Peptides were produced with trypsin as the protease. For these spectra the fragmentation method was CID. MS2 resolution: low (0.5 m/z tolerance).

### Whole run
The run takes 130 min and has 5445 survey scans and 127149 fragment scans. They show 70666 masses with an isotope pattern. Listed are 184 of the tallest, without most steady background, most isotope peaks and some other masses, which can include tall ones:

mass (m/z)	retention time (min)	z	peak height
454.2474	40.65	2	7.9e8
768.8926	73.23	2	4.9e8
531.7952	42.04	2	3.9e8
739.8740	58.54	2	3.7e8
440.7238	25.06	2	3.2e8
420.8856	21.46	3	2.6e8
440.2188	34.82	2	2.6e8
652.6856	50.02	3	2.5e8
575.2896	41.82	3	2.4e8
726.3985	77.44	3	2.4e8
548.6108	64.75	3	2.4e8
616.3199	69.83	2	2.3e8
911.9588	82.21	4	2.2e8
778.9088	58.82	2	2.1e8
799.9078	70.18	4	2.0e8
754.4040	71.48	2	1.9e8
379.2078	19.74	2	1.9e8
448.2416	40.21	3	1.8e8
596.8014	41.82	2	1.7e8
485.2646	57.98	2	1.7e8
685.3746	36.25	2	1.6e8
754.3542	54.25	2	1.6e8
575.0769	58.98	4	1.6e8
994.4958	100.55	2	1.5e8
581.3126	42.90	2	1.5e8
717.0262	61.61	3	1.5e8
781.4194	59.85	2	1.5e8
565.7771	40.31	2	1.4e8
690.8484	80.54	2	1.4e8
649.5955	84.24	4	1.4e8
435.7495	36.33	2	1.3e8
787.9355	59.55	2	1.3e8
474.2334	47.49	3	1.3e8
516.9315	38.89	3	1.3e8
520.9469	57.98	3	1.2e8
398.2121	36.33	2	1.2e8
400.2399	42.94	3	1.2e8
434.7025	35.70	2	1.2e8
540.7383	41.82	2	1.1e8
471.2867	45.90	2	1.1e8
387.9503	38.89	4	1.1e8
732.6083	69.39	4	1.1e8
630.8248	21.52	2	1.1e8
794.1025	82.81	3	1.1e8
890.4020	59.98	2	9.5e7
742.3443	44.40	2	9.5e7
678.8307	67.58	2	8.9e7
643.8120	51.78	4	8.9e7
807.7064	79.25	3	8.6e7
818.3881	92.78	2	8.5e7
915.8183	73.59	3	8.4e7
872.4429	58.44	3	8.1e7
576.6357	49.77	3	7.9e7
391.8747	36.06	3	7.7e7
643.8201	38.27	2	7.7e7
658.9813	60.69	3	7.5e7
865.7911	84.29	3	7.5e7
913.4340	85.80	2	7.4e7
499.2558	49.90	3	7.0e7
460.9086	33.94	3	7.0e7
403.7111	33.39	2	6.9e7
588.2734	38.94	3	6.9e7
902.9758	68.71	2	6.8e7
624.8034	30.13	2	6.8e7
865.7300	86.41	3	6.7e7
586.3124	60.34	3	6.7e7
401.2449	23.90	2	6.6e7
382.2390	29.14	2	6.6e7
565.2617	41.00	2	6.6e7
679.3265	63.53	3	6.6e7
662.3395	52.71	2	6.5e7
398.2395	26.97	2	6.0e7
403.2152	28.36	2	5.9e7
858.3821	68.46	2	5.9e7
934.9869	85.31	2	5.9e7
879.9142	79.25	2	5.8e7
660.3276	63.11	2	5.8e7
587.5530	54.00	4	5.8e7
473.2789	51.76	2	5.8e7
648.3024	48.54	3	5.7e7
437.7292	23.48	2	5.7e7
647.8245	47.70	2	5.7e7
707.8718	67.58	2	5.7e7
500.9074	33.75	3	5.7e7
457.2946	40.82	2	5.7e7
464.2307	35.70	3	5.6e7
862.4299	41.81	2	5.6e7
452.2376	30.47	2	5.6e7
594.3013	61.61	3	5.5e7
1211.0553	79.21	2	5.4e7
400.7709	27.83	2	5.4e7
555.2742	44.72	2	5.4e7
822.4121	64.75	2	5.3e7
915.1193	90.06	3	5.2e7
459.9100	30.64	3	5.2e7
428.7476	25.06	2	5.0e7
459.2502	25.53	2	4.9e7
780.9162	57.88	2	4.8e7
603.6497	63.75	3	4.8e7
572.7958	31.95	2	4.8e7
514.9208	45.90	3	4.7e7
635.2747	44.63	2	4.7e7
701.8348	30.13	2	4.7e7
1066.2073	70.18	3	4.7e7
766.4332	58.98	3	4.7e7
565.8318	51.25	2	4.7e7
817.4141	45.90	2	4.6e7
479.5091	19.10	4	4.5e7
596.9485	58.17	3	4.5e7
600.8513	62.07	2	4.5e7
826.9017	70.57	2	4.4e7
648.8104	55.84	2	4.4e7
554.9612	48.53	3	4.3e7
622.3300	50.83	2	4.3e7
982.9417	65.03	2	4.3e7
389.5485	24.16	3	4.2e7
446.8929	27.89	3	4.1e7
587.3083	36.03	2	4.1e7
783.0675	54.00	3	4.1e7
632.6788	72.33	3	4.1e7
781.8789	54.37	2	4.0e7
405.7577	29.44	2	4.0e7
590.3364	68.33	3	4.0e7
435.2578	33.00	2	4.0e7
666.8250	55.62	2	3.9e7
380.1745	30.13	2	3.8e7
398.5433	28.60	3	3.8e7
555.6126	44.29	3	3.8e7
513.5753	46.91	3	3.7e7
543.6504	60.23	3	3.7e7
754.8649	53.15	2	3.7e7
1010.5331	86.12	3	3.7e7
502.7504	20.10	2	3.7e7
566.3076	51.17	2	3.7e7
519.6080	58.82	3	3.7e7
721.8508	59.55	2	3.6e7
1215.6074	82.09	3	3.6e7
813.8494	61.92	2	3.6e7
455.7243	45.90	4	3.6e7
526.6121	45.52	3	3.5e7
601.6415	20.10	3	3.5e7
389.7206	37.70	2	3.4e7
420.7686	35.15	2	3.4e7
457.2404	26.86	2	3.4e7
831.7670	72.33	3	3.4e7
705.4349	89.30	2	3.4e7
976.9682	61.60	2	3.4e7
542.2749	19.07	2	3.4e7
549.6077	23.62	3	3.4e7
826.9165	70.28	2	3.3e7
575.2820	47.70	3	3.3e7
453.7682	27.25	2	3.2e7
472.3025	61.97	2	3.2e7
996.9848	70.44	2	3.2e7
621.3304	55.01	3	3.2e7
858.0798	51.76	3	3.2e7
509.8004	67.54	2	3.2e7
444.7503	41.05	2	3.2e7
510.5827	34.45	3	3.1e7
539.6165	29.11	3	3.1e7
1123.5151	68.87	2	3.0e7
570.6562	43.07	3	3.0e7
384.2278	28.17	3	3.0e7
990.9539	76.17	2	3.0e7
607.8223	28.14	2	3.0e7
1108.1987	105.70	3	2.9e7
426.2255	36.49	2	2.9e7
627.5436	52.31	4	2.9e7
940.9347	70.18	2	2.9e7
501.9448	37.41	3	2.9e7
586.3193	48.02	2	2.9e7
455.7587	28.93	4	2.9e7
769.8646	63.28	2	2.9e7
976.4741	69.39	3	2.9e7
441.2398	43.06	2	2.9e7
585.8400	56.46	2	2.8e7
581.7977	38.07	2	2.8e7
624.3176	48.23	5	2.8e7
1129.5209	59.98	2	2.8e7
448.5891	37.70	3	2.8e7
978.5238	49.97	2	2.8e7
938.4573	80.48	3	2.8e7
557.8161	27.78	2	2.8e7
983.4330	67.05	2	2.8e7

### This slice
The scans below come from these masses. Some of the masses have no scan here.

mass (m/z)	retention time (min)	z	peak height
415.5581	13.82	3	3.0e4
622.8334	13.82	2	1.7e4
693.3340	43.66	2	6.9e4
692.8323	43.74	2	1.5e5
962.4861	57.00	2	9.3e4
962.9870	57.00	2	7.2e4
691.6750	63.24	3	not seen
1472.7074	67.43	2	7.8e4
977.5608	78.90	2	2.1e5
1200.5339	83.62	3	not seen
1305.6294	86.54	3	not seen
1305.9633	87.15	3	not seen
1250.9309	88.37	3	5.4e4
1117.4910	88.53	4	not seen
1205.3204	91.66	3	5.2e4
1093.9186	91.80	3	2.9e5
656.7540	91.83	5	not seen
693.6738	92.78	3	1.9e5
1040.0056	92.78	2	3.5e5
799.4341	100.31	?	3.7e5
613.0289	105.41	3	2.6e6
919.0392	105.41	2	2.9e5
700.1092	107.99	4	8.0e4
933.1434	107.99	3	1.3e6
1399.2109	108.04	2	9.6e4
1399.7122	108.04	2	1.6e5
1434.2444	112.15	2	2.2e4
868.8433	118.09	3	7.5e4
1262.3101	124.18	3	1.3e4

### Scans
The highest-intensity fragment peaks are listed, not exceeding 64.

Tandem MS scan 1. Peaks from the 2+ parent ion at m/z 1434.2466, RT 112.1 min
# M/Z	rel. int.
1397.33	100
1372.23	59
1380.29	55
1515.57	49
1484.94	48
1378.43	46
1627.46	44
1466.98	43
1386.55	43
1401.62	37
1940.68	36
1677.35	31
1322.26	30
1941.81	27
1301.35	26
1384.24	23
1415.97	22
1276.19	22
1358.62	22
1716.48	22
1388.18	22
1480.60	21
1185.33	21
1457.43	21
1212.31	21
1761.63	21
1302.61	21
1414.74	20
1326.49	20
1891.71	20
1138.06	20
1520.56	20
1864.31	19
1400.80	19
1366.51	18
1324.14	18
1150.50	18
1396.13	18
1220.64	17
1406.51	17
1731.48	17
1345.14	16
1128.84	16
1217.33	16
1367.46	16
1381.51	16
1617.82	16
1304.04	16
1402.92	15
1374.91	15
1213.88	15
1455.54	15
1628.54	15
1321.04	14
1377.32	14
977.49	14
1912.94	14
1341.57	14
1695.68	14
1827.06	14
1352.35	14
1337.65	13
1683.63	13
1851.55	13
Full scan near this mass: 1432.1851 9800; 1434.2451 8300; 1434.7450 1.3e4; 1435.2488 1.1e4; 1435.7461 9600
Rank 1: LQPNLYVVAELFTGSEELDNIFVTR (prob. 90%)
Assignments:
ion	m/z
y(8)	977.49
y(11)	1322.26
y(13)	1480.60
y(14)	1627.46
y(17)	1940.68
b(16)	1761.63
y(10)-H2O	1217.33
y(14) M+1	1628.54
y(17) M+1	1941.81

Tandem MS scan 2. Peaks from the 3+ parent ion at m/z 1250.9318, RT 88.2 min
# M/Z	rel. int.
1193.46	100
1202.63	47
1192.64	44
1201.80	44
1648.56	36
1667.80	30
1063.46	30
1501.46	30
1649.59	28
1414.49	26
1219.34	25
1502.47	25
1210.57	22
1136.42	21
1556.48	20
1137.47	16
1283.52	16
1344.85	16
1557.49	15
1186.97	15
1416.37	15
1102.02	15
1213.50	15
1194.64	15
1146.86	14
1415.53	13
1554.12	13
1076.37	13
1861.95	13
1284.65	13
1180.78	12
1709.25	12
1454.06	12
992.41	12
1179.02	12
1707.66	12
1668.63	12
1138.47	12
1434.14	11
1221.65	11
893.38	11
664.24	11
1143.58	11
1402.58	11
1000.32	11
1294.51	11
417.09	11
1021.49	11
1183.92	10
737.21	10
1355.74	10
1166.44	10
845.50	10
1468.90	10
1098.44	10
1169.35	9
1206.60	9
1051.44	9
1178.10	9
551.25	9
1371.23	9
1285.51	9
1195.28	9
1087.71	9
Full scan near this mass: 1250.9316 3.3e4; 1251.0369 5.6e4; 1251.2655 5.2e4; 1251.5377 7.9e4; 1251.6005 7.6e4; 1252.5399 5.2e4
Rank 1: RAGAEGSSNVFSMFDQTQIQEFKEAFTVIDQNR (prob. 90%)
Assignments:
ion	m/z
y(3)	417.09
y(7)	845.50
y(8)	992.41
y(9)	1063.46
y(10)	1192.64
y(18) 2+	1098.44
b(11)	1076.37
b(15)	1556.48
b(17) 2+	893.38
b(24) 2+	1344.85
b(26) 2+	1454.06
b(28) 2+	1554.12
b(30) 2+	1667.80
b(25)-H2O 2+	1371.23
b(13) or y(21) 2+	1294.51
b(15) M+1	1557.49

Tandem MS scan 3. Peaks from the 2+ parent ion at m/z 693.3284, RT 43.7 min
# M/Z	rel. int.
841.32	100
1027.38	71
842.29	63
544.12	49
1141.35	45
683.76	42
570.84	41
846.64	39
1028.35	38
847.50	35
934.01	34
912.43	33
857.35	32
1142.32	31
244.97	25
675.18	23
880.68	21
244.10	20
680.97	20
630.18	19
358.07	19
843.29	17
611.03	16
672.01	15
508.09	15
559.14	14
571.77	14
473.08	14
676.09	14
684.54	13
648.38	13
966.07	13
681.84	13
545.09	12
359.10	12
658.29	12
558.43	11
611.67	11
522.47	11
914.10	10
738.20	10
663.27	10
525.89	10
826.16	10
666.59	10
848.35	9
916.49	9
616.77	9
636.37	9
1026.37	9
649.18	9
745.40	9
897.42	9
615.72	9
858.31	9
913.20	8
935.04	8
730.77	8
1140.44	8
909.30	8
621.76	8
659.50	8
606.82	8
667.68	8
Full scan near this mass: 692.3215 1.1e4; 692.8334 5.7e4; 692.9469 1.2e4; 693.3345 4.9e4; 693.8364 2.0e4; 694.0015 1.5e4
Rank 1: DEIDAPNASLDPK picked at isotope +1 (prob. 55%); alternatively DEIDAPN[Deamidated]ASLDPK (prob. 35%)
Assignments, assuming the first:
ion	m/z
y(2)	244.10
y(3)	359.10
y(5)	559.14
y(6)	630.18
y(8)	841.32
y(9)	912.43
y(10)	1027.38
y(11)	1140.44
y(11) 2+	570.84
b(2)	244.97
b(3)	358.07
b(4)	473.08
b(5)	544.12
b(8)	826.16
b(10)	1026.37
b(11)	1141.35
b(7)-NH3	738.20
precursor-H2O 2+	683.76
b(5) M+1	545.09
y(8) M+1	842.29
y(10) M+1	1028.35
b(11) M+1	1142.32

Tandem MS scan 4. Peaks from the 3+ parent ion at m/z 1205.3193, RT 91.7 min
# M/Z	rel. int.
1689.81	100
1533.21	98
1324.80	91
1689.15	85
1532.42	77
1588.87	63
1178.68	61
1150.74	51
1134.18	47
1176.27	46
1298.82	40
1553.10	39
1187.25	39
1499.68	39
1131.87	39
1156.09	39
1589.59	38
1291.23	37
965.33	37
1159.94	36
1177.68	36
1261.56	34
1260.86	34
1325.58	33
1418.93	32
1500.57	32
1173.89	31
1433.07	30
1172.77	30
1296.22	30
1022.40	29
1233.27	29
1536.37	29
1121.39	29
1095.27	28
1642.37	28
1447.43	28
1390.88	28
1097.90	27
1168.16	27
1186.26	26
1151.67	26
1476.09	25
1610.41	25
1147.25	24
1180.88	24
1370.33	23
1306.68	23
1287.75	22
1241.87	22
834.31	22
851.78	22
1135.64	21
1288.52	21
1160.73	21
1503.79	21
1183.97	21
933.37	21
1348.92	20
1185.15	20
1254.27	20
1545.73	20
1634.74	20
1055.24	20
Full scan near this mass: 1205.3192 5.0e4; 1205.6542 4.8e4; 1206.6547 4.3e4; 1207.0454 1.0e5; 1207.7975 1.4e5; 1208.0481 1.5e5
Rank 1: HVTVIGGGLMGAGIAQVAAATGHTVVLVDQTEDILAK picked at isotope +1 (prob. 90%)
Assignments:
ion	m/z
y(10)	1131.87
y(25) 2+	1260.86
y(26) 2+	1296.22
y(27) 2+	1324.80
y(31) 2+	1503.79
y(32) 2+	1532.42
y(33) 2+	1588.87
y(35) 2+	1689.15
b(13)	1150.74
b(25) 2+	1135.64
b(27) 2+	1241.87
b(28) 2+	1291.23
b(29) 2+	1348.92
b(34) 3+	1095.27
y(29) 3+ or b(10)	965.33
b(13) M+1	1151.67

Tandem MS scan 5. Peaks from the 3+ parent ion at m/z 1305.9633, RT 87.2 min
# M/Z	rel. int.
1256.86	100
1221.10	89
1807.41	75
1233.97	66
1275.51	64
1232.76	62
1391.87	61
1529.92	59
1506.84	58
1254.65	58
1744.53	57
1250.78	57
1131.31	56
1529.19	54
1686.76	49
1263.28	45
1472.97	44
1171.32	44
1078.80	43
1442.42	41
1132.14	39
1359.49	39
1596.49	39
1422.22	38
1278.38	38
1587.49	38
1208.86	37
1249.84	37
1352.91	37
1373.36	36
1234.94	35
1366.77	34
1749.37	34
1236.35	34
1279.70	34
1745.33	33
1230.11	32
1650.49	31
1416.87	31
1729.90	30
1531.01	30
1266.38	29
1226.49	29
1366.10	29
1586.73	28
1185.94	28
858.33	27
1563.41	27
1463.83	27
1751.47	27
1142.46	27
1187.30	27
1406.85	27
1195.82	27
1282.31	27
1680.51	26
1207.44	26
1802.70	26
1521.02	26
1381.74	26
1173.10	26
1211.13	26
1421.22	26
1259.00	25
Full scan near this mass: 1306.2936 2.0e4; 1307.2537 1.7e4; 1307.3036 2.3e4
Rank 1: none found

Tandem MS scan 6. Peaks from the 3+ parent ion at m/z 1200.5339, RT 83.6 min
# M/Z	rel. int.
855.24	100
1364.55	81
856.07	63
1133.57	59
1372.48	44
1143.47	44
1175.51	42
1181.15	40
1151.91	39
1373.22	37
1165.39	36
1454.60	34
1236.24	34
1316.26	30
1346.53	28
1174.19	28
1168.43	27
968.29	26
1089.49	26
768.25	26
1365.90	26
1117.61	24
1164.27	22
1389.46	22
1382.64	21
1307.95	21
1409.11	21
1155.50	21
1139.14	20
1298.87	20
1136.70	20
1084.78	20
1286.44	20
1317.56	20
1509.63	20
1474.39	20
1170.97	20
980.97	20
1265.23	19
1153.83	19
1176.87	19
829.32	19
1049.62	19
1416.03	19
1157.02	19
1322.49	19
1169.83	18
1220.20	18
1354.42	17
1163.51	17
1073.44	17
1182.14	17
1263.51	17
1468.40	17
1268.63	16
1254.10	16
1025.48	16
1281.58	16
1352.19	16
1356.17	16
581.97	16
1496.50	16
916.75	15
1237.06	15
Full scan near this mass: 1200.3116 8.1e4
Rank 1: KYIYDNVENQWQEFDMNQDGLISWDEYR picked at isotope +1 (prob. 60%); alternatively KYIYDNVEN[Deamidated]QWQEFDMNQDGLISWDEYR (prob. 5%); alternatively KYIYDNVENQWQEFDMNQ[Deamidated]DGLISWDEYR (prob. 5%); alternatively KYIYDNVENQ[Deamidated]WQEFDMNQDGLISWDEYR (prob. 5%); alternatively none of these (prob. 25%)
Assignments, assuming the first:
ion	m/z
y(4)	581.97
y(5)	768.25
y(6)	855.24
y(7)	968.29
y(17) 2+	1073.44
y(21) 2+	1352.19
b(8)	1025.48
b(21) 2+	1316.26
b(22) 2+	1372.48
b(23) 2+	1416.03
b(24) 2+	1509.63
y(6) M+1	856.07

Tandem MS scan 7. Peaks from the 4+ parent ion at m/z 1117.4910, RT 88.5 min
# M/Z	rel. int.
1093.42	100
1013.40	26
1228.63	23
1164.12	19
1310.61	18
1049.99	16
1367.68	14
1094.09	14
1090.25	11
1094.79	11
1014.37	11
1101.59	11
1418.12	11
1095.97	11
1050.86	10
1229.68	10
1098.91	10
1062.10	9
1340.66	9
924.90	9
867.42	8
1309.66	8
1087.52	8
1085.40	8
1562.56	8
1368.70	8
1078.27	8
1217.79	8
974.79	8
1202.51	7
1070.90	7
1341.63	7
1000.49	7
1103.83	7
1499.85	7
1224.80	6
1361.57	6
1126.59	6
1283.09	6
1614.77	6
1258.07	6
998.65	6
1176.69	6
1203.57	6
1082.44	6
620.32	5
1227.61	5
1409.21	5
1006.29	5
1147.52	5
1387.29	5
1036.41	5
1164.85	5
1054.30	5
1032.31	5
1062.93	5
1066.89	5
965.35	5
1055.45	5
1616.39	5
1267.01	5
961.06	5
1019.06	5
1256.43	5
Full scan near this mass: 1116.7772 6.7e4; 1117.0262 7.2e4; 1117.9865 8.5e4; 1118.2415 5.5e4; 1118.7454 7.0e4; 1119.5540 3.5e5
Rank 1: TMGHQWYWSYEYTDYEDLCFDSYMIPTNDLKPGELR (prob. 90%)
Assignments:
ion	m/z
y(11) 2+	620.32
y(17) 2+	998.65
y(18) 2+	1049.99
y(20) 2+	1164.12
y(21) 2+	1228.63
y(24) 2+	1418.12
y(25) 2+	1499.85
b(8)	1090.25
b(10)	1340.66
b(16) 2+	1070.90
b(13) 2+ or y(15) 2+	867.42
b(14) 2+ or y(16) 2+	924.90
b(21) 2+ or y(23) 2+	1367.68
b(10) M+1	1341.63

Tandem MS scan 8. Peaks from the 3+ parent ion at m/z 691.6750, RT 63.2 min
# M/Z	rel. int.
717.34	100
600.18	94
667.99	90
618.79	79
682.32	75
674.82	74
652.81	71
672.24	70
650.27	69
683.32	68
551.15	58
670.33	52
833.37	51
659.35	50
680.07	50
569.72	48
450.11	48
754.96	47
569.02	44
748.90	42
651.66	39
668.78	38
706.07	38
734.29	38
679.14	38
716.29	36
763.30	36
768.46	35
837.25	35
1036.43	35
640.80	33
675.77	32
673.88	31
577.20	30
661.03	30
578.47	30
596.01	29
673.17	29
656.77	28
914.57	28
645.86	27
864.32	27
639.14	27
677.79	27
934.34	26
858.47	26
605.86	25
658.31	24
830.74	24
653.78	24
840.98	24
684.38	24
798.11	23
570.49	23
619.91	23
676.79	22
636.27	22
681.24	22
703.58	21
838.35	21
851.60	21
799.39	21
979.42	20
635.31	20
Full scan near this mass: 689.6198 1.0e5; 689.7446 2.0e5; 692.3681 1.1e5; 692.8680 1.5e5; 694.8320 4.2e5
Rank 1: LVRPLYS[Phospho]VEVMETETAR (prob. 80%); alternatively none of these (prob. 20%)
Assignments:
ion	m/z
y(5)	577.20
y(7)	837.25
b(10) 2+	618.79
b(12) 2+	748.90
b(13) 2+	799.39
b(14) 2+	864.32
b(15) 2+	914.57
b(11)-H3PO4 2+	635.31
b(9) 2+ or b(10)-H3PO4 2+	569.72
precursor-H3PO4 3+	659.35
y(7) M+1	838.35

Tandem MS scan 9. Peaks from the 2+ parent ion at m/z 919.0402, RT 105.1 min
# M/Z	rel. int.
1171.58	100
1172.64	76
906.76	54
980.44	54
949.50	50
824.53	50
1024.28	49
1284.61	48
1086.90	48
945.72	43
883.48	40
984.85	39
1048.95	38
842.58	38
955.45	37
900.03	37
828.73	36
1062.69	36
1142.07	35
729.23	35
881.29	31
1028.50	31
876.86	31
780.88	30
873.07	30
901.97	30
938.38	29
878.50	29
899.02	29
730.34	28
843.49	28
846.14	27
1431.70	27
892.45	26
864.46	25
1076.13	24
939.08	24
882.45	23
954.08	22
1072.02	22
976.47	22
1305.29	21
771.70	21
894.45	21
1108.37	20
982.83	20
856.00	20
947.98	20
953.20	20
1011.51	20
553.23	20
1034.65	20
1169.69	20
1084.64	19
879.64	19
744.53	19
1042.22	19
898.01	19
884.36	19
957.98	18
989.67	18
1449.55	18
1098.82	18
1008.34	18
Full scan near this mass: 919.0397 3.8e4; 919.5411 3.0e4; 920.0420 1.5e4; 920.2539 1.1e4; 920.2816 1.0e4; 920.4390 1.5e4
Rank 1: YLEFISEIIIEVLKK (prob. 99%)
Assignments:
ion	m/z
y(6)	729.23
y(7)	842.58
y(8)	955.45
y(9)	1084.64
y(10)	1171.58
y(11)	1284.61
y(12)	1431.70
y(13) 2+	780.88
b(4)	553.23
b(9)	1108.37
b(12)	1449.55
y(10) M+1	1172.64

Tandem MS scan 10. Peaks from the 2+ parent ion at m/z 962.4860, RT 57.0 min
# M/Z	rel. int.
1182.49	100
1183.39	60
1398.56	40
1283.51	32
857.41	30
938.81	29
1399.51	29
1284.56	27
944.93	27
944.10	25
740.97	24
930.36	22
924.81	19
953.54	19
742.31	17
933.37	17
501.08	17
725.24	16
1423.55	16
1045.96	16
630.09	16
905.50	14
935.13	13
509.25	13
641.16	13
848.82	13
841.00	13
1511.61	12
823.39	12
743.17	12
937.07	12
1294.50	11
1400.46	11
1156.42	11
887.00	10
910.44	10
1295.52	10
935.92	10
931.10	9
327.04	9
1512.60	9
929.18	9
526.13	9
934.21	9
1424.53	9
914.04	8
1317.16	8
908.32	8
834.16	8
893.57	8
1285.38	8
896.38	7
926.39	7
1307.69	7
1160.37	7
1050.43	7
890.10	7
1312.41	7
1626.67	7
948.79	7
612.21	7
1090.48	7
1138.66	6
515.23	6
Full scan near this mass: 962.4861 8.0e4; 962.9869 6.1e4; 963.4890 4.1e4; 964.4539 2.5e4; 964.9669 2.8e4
Rank 1: VQANLDTPDINIEGPEAK (prob. 99%)
Assignments:
ion	m/z
y(5)	501.08
y(6)	630.09
y(8)	857.41
y(11)	1182.49
y(12)	1283.51
y(13)	1398.56
y(14)	1511.61
y(16) 2+	848.82
b(5)	526.13
b(6)	641.16
b(7)	742.31
b(12)	1294.50
b(13)	1423.55
y(6)-H2O	612.21
b(5)-NH3	509.25
b(10)-NH3	1050.43
a(9)	926.39
b(7)-NH3 or y(7)-H2O	725.24
precursor-H2O 2+	953.54
y(11) M+1	1183.39
y(12) M+1	1284.56
b(12) M+1	1295.52
y(13) M+1	1399.51
b(13) M+1	1424.53
y(14) M+1	1512.60

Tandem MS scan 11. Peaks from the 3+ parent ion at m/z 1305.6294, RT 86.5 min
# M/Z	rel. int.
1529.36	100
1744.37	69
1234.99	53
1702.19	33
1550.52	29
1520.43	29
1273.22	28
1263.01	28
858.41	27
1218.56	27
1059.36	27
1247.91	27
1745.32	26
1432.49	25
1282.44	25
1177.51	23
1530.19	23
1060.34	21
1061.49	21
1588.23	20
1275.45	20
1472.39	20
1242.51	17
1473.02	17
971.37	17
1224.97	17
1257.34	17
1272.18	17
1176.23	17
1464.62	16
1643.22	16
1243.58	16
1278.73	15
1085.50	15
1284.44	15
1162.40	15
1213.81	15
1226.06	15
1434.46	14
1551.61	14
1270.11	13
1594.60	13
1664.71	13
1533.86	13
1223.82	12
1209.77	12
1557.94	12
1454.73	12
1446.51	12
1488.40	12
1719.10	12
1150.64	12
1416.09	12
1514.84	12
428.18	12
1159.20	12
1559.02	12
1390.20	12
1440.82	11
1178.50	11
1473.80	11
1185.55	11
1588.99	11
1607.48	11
Rank 1: GGQAQATQGYLEDEHAGAHAEEAFFNTILPAFDPALK (prob. 90%)
Assignments:
ion	m/z
y(4)	428.18
y(8)	858.41
y(9)	971.37
y(11)	1185.55
y(15)	1664.71
y(31) 2+	1702.19
b(24) 2+	1234.99
b(27) 2+	1416.09
b(28) 2+	1473.02
b(29) 2+	1529.36
b(33) 2+	1744.37
b(29)-H2O 2+	1520.43

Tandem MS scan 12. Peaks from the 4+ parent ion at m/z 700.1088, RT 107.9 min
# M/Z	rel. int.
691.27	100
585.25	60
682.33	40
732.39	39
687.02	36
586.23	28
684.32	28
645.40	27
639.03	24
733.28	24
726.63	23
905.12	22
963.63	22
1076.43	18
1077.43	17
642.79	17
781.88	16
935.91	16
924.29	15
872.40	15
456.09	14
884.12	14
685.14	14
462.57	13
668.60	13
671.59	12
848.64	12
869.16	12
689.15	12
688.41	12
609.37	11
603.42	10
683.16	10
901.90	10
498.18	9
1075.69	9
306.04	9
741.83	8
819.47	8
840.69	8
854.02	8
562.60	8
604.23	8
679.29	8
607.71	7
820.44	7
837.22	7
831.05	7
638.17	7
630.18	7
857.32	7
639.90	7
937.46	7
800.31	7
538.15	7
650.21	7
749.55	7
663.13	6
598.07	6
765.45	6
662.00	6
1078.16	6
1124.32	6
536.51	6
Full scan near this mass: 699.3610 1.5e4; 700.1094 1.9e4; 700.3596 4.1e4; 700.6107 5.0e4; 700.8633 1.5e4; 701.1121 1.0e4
Rank 1: VFQSNANYAENFIQSIVSTVEPALR (prob. 90%)
Assignments:
ion	m/z
y(4)	456.09
y(5)	585.25
y(6)	684.32
y(8)	872.40
y(12) 2+	650.21
y(16) 2+	901.90
y(17) 2+	937.46
y(19) 2+	1076.43
b(8)	924.29
b(10)	1124.32
b(15) 2+	857.32
b(17) 2+	963.63
b(6)-NH3	630.18
y(5) M+1	586.23
y(6) M+1	685.14

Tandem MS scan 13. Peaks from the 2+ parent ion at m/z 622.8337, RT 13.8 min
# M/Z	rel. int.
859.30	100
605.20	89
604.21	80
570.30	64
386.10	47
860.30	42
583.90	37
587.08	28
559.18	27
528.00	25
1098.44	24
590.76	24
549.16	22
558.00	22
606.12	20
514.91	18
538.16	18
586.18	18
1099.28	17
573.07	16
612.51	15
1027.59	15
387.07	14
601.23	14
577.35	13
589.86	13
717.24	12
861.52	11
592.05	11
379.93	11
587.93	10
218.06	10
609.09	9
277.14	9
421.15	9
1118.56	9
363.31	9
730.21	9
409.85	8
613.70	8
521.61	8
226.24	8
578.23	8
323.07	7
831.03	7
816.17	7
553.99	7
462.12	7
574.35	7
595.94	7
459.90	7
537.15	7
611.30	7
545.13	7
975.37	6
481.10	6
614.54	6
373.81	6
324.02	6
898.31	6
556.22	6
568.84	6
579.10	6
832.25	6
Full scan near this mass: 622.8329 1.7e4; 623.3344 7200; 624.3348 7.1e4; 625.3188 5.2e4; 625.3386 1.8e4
Rank 1: RNSAVTTEPAAK (prob. 99%)
Assignments:
ion	m/z
y(2)	218.06
y(4)	386.10
y(7)	717.24
y(8)	816.17
b(5)	528.00
b(7)	730.21
b(8)	859.30
b(10)	1027.59
b(11)	1098.44
b(6)-H2O	611.30
y(4) M+1	387.07
b(8) M+1	860.30
b(11) M+1	1099.28

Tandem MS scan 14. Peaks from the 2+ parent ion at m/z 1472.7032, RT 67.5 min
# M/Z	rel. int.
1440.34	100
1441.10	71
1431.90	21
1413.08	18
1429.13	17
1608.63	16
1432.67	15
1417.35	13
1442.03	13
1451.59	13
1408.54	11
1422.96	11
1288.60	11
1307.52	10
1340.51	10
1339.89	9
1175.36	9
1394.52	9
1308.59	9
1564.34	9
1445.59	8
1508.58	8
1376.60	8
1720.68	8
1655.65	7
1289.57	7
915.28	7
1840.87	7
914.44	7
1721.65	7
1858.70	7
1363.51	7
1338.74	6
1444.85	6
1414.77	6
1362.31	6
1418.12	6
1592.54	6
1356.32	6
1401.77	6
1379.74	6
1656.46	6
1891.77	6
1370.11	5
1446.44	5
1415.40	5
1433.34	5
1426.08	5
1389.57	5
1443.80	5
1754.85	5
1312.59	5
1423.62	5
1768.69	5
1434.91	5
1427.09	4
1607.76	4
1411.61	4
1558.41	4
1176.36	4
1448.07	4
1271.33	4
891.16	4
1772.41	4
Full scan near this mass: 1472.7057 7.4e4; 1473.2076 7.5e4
Rank 1: AGHPFM[Oxidation]WNEHLGYVLTC[Carbamidomethyl]PSNLGTGLR picked at isotope +1 (prob. 40%); alternatively AGHPFM[Oxidation]WNEHLGYVLTC[Carbamidomethyl]PSN[Deamidated]LGTGLR (prob. 5%); alternatively none of these (prob. 55%)
Assignments, assuming the first:
ion	m/z
y(9)	914.44
y(11)	1175.36
y(12)	1288.60
y(15)	1607.76
y(16)	1720.68
y(23) 2+	1339.89
y(24) 2+	1408.54
b(14)	1655.65
b(15)	1768.69
y(17)-NH3	1840.87
b(12)-NH3	1376.60
y(11) M+1	1176.36
y(12) M+1	1289.57
b(14) M+1	1656.46
y(16) M+1	1721.65

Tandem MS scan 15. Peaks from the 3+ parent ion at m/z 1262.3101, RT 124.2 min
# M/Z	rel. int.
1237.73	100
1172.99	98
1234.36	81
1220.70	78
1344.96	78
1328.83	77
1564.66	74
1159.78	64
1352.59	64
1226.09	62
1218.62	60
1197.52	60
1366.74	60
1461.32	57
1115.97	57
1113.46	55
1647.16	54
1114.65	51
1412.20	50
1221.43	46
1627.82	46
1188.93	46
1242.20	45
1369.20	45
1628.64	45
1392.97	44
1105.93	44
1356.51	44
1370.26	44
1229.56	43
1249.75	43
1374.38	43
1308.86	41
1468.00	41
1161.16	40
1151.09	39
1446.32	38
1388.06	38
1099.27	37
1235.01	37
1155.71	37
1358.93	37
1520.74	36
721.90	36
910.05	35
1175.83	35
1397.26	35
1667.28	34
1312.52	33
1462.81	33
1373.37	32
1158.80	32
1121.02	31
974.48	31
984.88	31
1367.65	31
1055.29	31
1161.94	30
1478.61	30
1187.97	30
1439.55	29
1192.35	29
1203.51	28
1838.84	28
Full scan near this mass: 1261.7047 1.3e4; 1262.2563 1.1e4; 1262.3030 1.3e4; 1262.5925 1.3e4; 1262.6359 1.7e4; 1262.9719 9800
Rank 1: unidentified

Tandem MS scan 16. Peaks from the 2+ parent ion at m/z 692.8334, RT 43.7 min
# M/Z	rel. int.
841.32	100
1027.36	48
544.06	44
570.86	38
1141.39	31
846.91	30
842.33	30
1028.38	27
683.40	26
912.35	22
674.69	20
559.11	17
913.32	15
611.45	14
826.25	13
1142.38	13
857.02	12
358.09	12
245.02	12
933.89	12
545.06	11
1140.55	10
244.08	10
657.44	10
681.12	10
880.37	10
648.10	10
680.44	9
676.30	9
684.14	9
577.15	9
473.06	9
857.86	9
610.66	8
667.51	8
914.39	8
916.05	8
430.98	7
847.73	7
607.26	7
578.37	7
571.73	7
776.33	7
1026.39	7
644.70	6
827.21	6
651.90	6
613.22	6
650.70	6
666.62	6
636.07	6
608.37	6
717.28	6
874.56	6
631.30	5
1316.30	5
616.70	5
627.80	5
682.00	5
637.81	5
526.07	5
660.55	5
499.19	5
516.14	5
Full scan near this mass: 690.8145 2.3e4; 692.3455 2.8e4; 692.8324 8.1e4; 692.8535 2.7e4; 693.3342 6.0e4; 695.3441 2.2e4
Rank 1: DEIDAPNASLDPK (prob. 99%)
Assignments:
ion	m/z
y(2)	244.08
y(5)	559.11
y(8)	841.32
y(9)	912.35
y(10)	1027.36
y(11)	1140.55
y(11) 2+	570.86
b(2)	245.02
b(3)	358.09
b(4)	473.06
b(5)	544.06
b(8)	826.25
b(9)	913.32
b(10)	1026.39
b(11)	1141.39
b(5)-H2O	526.07
a(5)	516.14
b(5) M+1	545.06
b(8) M+1	827.21
y(8) M+1	842.33
b(9) M+1	914.39
y(10) M+1	1028.38
b(11) M+1	1142.38

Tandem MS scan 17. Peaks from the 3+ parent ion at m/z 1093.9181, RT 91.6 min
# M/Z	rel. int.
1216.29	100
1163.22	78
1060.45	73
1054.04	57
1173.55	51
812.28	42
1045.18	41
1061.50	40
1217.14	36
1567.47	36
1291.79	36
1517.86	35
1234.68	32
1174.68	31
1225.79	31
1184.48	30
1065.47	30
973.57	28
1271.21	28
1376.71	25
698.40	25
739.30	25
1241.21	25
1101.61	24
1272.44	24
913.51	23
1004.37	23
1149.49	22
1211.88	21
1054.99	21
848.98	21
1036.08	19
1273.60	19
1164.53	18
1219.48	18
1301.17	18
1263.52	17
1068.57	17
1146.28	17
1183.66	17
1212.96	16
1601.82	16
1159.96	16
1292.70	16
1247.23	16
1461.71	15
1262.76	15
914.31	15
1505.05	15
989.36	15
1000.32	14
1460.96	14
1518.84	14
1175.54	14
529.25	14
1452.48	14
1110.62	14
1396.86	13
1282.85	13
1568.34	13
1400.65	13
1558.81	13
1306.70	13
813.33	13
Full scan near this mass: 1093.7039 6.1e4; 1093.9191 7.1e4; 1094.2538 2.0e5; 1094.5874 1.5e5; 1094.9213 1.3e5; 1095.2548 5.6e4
Rank 1: RDGSIPLPAEILAGGC[Carbamidomethyl]AGGSQVIFTNPLEIVK (prob. 99%)
Assignments:
ion	m/z
y(6)	698.40
y(7)	812.28
y(8)	913.51
y(9)	1060.45
y(10)	1173.55
y(12)	1400.65
y(15)	1601.82
y(25) 2+	1271.21
y(27) 2+	1376.71
y(30) 2+	1505.05
b(5)	529.25
b(7)	739.30
b(11)	1149.49
b(21) 2+	1004.37
b(22) 2+	1054.04
b(23) 2+	1110.62
b(24) 2+	1184.48
b(25) 2+	1234.68
b(26) 2+	1291.79
b(28) 2+	1396.86
b(30) 2+	1517.86
b(31) 2+	1567.47
b(23)-H2O 2+	1101.61
b(25)-H2O 2+	1225.79
b(12) or y(25)-NH3 2+	1262.76
y(7) M+1	813.33
y(9) M+1	1061.50
y(10) M+1	1174.68

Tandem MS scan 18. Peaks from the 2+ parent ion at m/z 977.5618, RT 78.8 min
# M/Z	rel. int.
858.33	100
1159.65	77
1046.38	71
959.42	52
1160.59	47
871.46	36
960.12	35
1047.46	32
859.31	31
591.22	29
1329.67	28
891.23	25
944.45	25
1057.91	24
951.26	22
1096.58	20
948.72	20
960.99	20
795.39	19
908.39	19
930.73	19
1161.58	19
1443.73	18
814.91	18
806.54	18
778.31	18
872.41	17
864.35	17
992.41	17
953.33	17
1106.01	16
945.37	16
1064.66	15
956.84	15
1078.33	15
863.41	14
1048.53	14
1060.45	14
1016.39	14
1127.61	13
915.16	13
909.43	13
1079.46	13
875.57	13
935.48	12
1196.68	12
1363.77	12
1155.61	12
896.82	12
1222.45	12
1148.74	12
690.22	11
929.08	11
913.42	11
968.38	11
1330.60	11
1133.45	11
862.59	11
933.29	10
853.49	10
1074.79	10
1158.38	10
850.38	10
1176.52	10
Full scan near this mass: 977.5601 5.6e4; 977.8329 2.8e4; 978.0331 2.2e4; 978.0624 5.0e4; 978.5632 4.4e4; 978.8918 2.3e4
Rank 1: LVIGQNGILSTPAVSCIIR (prob. 99%)
Assignments:
ion	m/z
y(5)	591.22
y(6)	690.22
y(8)	858.33
y(9)	959.42
y(10)	1046.38
y(11)	1159.65
y(13)	1329.67
y(14)	1443.73
y(16) 2+	814.91
y(17) 2+	871.46
b(8)	795.39
b(9)	908.39
b(11)	1096.58
b(14)	1363.77
b(8)-NH3	778.31
precursor-H2O 2+	968.38
y(8) M+1	859.31
b(9) M+1	909.43
y(10) M+1	1047.46
y(11) M+1	1160.59
y(13) M+1	1330.60

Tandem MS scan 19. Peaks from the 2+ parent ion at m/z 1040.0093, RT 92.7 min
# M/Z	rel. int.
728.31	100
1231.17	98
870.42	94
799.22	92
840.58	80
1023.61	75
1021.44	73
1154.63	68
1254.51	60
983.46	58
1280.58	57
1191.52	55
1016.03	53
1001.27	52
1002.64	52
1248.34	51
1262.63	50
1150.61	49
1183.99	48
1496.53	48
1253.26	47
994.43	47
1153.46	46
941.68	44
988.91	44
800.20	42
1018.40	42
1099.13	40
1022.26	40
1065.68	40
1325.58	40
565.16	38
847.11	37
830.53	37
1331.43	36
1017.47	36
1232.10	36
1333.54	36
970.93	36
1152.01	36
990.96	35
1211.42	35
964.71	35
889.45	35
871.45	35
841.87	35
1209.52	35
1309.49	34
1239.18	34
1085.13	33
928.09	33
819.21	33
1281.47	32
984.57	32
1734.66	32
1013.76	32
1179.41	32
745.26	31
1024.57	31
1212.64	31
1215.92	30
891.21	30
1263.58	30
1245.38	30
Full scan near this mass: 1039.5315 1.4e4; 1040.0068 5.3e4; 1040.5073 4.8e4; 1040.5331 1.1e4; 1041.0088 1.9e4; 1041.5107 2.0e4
Rank 1: C[Carbamidomethyl]FLDSMATLGLAAYGYGIR (prob. 99%)
Assignments:
ion	m/z
y(5)	565.16
y(6)	728.31
y(7)	799.22
y(8)	870.42
y(9)	983.46
y(11)	1153.46
y(12)	1254.51
y(13)	1325.58
b(11)	1209.52
b(12)	1280.58
b(16)	1734.66
b(11)-H2O	1191.52
b(13)-H2O	1333.54
y(7) M+1	800.20
y(8) M+1	871.45
y(9) M+1	984.57
b(12) M+1	1281.47

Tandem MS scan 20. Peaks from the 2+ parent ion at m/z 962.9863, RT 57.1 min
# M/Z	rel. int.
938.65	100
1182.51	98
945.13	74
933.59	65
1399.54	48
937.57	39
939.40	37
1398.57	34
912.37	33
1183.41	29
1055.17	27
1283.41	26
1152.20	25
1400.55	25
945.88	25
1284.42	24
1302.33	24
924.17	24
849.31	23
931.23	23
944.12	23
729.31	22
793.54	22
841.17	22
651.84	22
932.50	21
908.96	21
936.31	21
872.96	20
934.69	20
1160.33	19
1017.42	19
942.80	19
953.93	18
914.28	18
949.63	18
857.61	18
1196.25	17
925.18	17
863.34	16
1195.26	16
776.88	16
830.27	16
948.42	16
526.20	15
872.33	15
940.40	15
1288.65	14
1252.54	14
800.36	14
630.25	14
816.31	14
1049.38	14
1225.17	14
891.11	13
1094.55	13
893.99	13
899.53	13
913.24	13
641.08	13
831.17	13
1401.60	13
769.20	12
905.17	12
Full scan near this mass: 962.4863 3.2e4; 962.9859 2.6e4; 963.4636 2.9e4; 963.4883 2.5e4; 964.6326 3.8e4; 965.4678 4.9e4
Rank 1: unknown

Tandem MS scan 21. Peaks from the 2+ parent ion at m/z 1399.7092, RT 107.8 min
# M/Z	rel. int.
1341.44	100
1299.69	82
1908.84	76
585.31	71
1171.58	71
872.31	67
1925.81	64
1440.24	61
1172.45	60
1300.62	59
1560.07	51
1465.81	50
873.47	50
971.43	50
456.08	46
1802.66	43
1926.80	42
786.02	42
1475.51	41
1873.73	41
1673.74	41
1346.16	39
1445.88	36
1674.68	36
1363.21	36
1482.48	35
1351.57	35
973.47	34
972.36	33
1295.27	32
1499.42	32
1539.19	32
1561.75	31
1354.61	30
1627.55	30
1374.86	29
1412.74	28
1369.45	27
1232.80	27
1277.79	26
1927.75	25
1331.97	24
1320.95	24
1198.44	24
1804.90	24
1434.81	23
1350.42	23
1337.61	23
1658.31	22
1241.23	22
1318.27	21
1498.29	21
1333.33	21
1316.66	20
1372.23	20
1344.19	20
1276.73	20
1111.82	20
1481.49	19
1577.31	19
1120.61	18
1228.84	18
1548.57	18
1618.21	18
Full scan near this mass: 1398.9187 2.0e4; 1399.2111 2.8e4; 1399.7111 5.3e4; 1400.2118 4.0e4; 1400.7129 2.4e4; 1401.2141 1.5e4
Rank 1: VFQSN[Deamidated]ANYAENFIQSIVSTVEPALR (prob. 40%); alternatively VFQSNAN[Deamidated]YAENFIQSIVSTVEPALR (prob. 30%); alternatively VFQ[Deamidated]SNANYAENFIQSIVSTVEPALR (prob. 20%)
Assignments, assuming the first:
ion	m/z
y(4)	456.08
y(5)	585.31
y(8)	872.31
y(9)	971.43
y(11)	1171.58
y(12)	1299.69
y(13)	1412.74
y(15)	1673.74
y(16)	1802.66
y(17)	1873.73
y(20) 2+	1111.82
y(23) 2+	1276.73
y(24) 2+	1350.42
b(13)	1499.42
b(14)	1627.55
b(12)-NH3	1369.45
b(13)-H2O	1481.49
b(17)-H2O	1908.84
y(9) M+1	972.36
y(11) M+1	1172.45
y(12) M+1	1300.62
y(15) M+1	1674.68

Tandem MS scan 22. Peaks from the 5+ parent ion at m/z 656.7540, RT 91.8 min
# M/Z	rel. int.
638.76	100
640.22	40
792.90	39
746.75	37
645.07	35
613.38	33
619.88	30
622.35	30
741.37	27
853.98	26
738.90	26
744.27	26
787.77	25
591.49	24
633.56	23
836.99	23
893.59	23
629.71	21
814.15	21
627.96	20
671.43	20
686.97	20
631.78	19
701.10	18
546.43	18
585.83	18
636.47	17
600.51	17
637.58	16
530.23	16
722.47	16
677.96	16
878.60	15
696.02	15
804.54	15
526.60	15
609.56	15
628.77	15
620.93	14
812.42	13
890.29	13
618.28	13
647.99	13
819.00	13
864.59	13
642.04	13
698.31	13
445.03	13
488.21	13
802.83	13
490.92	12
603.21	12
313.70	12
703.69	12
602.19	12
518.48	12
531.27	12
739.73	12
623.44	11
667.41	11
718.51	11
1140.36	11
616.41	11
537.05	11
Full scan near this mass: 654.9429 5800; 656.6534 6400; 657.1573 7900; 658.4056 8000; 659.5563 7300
Rank 1: RDGSIPLPAEILAGGC[Carbamidomethyl]AGGSQVIFTNPLEIVK (prob. 90%)
Assignments:
ion	m/z
y(4)	488.21
y(6)	698.31
y(7)	812.42
y(12) 2+	701.10
y(16) 2+	836.99
b(6) 2+	313.70
b(13) 2+	667.41
b(14) 2+	696.02
b(16) 2+	804.54

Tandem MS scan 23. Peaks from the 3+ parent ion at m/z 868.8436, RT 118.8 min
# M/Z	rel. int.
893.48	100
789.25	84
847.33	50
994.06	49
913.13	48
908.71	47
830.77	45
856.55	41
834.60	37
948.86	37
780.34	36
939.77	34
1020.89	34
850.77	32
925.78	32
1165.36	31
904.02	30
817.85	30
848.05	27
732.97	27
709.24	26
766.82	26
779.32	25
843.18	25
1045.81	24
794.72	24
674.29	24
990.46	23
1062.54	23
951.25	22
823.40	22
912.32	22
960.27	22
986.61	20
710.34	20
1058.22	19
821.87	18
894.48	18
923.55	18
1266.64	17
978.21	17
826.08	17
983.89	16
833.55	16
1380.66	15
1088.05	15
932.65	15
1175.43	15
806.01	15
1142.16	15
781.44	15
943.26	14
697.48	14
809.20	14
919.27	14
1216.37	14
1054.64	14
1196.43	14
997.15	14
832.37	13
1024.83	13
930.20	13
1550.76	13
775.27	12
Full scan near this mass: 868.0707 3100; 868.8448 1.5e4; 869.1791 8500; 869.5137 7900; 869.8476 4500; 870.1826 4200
Rank 1: IAVALAVAAIPEGLPAVITTCLALGTR (prob. 30%); alternatively none of these (prob. 70%)
Assignments:
ion	m/z
y(17) 2+	856.55
y(18) 2+	913.13
y(19) 2+	948.86
y(20) 2+	983.89
b(8)	709.24
b(9)	780.34
b(10)	893.48
b(11)	990.46
b(25) 2+	1165.36
b(9) M+1	781.44
b(10) M+1	894.48

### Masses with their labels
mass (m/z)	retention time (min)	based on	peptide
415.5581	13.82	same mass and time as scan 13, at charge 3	RNSAVTTEPAAK
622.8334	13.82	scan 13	RNSAVTTEPAAK
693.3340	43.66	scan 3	DEIDAPNASLDPK picked at isotope +1 (uncertain)
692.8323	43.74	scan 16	DEIDAPNASLDPK
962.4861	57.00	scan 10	VQANLDTPDINIEGPEAK
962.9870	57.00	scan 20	unlabelled
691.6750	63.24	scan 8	LVRPLYS[Phospho]VEVMETETAR (uncertain)
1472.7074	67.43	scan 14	AGHPFM[Oxidation]WNEHLGYVLTC[Carbamidomethyl]PSNLGTGLR picked at isotope +1 (only a guess)
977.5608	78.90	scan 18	LVIGQNGILSTPAVSCIIR
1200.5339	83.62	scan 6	KYIYDNVENQWQEFDMNQDGLISWDEYR picked at isotope +1 (uncertain)
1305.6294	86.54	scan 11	GGQAQATQGYLEDEHAGAHAEEAFFNTILPAFDPALK
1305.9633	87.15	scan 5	unlabelled
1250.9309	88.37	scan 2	RAGAEGSSNVFSMFDQTQIQEFKEAFTVIDQNR
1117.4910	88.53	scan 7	TMGHQWYWSYEYTDYEDLCFDSYMIPTNDLKPGELR
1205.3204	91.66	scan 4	HVTVIGGGLMGAGIAQVAAATGHTVVLVDQTEDILAK picked at isotope +1
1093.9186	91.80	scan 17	RDGSIPLPAEILAGGC[Carbamidomethyl]AGGSQVIFTNPLEIVK
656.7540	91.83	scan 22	RDGSIPLPAEILAGGC[Carbamidomethyl]AGGSQVIFTNPLEIVK
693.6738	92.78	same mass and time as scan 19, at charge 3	C[Carbamidomethyl]FLDSMATLGLAAYGYGIR
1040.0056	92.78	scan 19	C[Carbamidomethyl]FLDSMATLGLAAYGYGIR
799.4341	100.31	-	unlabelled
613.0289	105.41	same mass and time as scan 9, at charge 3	YLEFISEIIIEVLKK
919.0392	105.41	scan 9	YLEFISEIIIEVLKK
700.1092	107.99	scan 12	VFQSNANYAENFIQSIVSTVEPALR
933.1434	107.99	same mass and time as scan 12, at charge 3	VFQSNANYAENFIQSIVSTVEPALR
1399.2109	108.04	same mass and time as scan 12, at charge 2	VFQSNANYAENFIQSIVSTVEPALR
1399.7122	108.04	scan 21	VFQSN[Deamidated]ANYAENFIQSIVSTVEPALR (site uncertain)
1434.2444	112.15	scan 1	LQPNLYVVAELFTGSEELDNIFVTR
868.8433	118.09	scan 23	IAVALAVAAIPEGLPAVITTCLALGTR (only a guess)
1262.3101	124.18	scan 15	unlabelled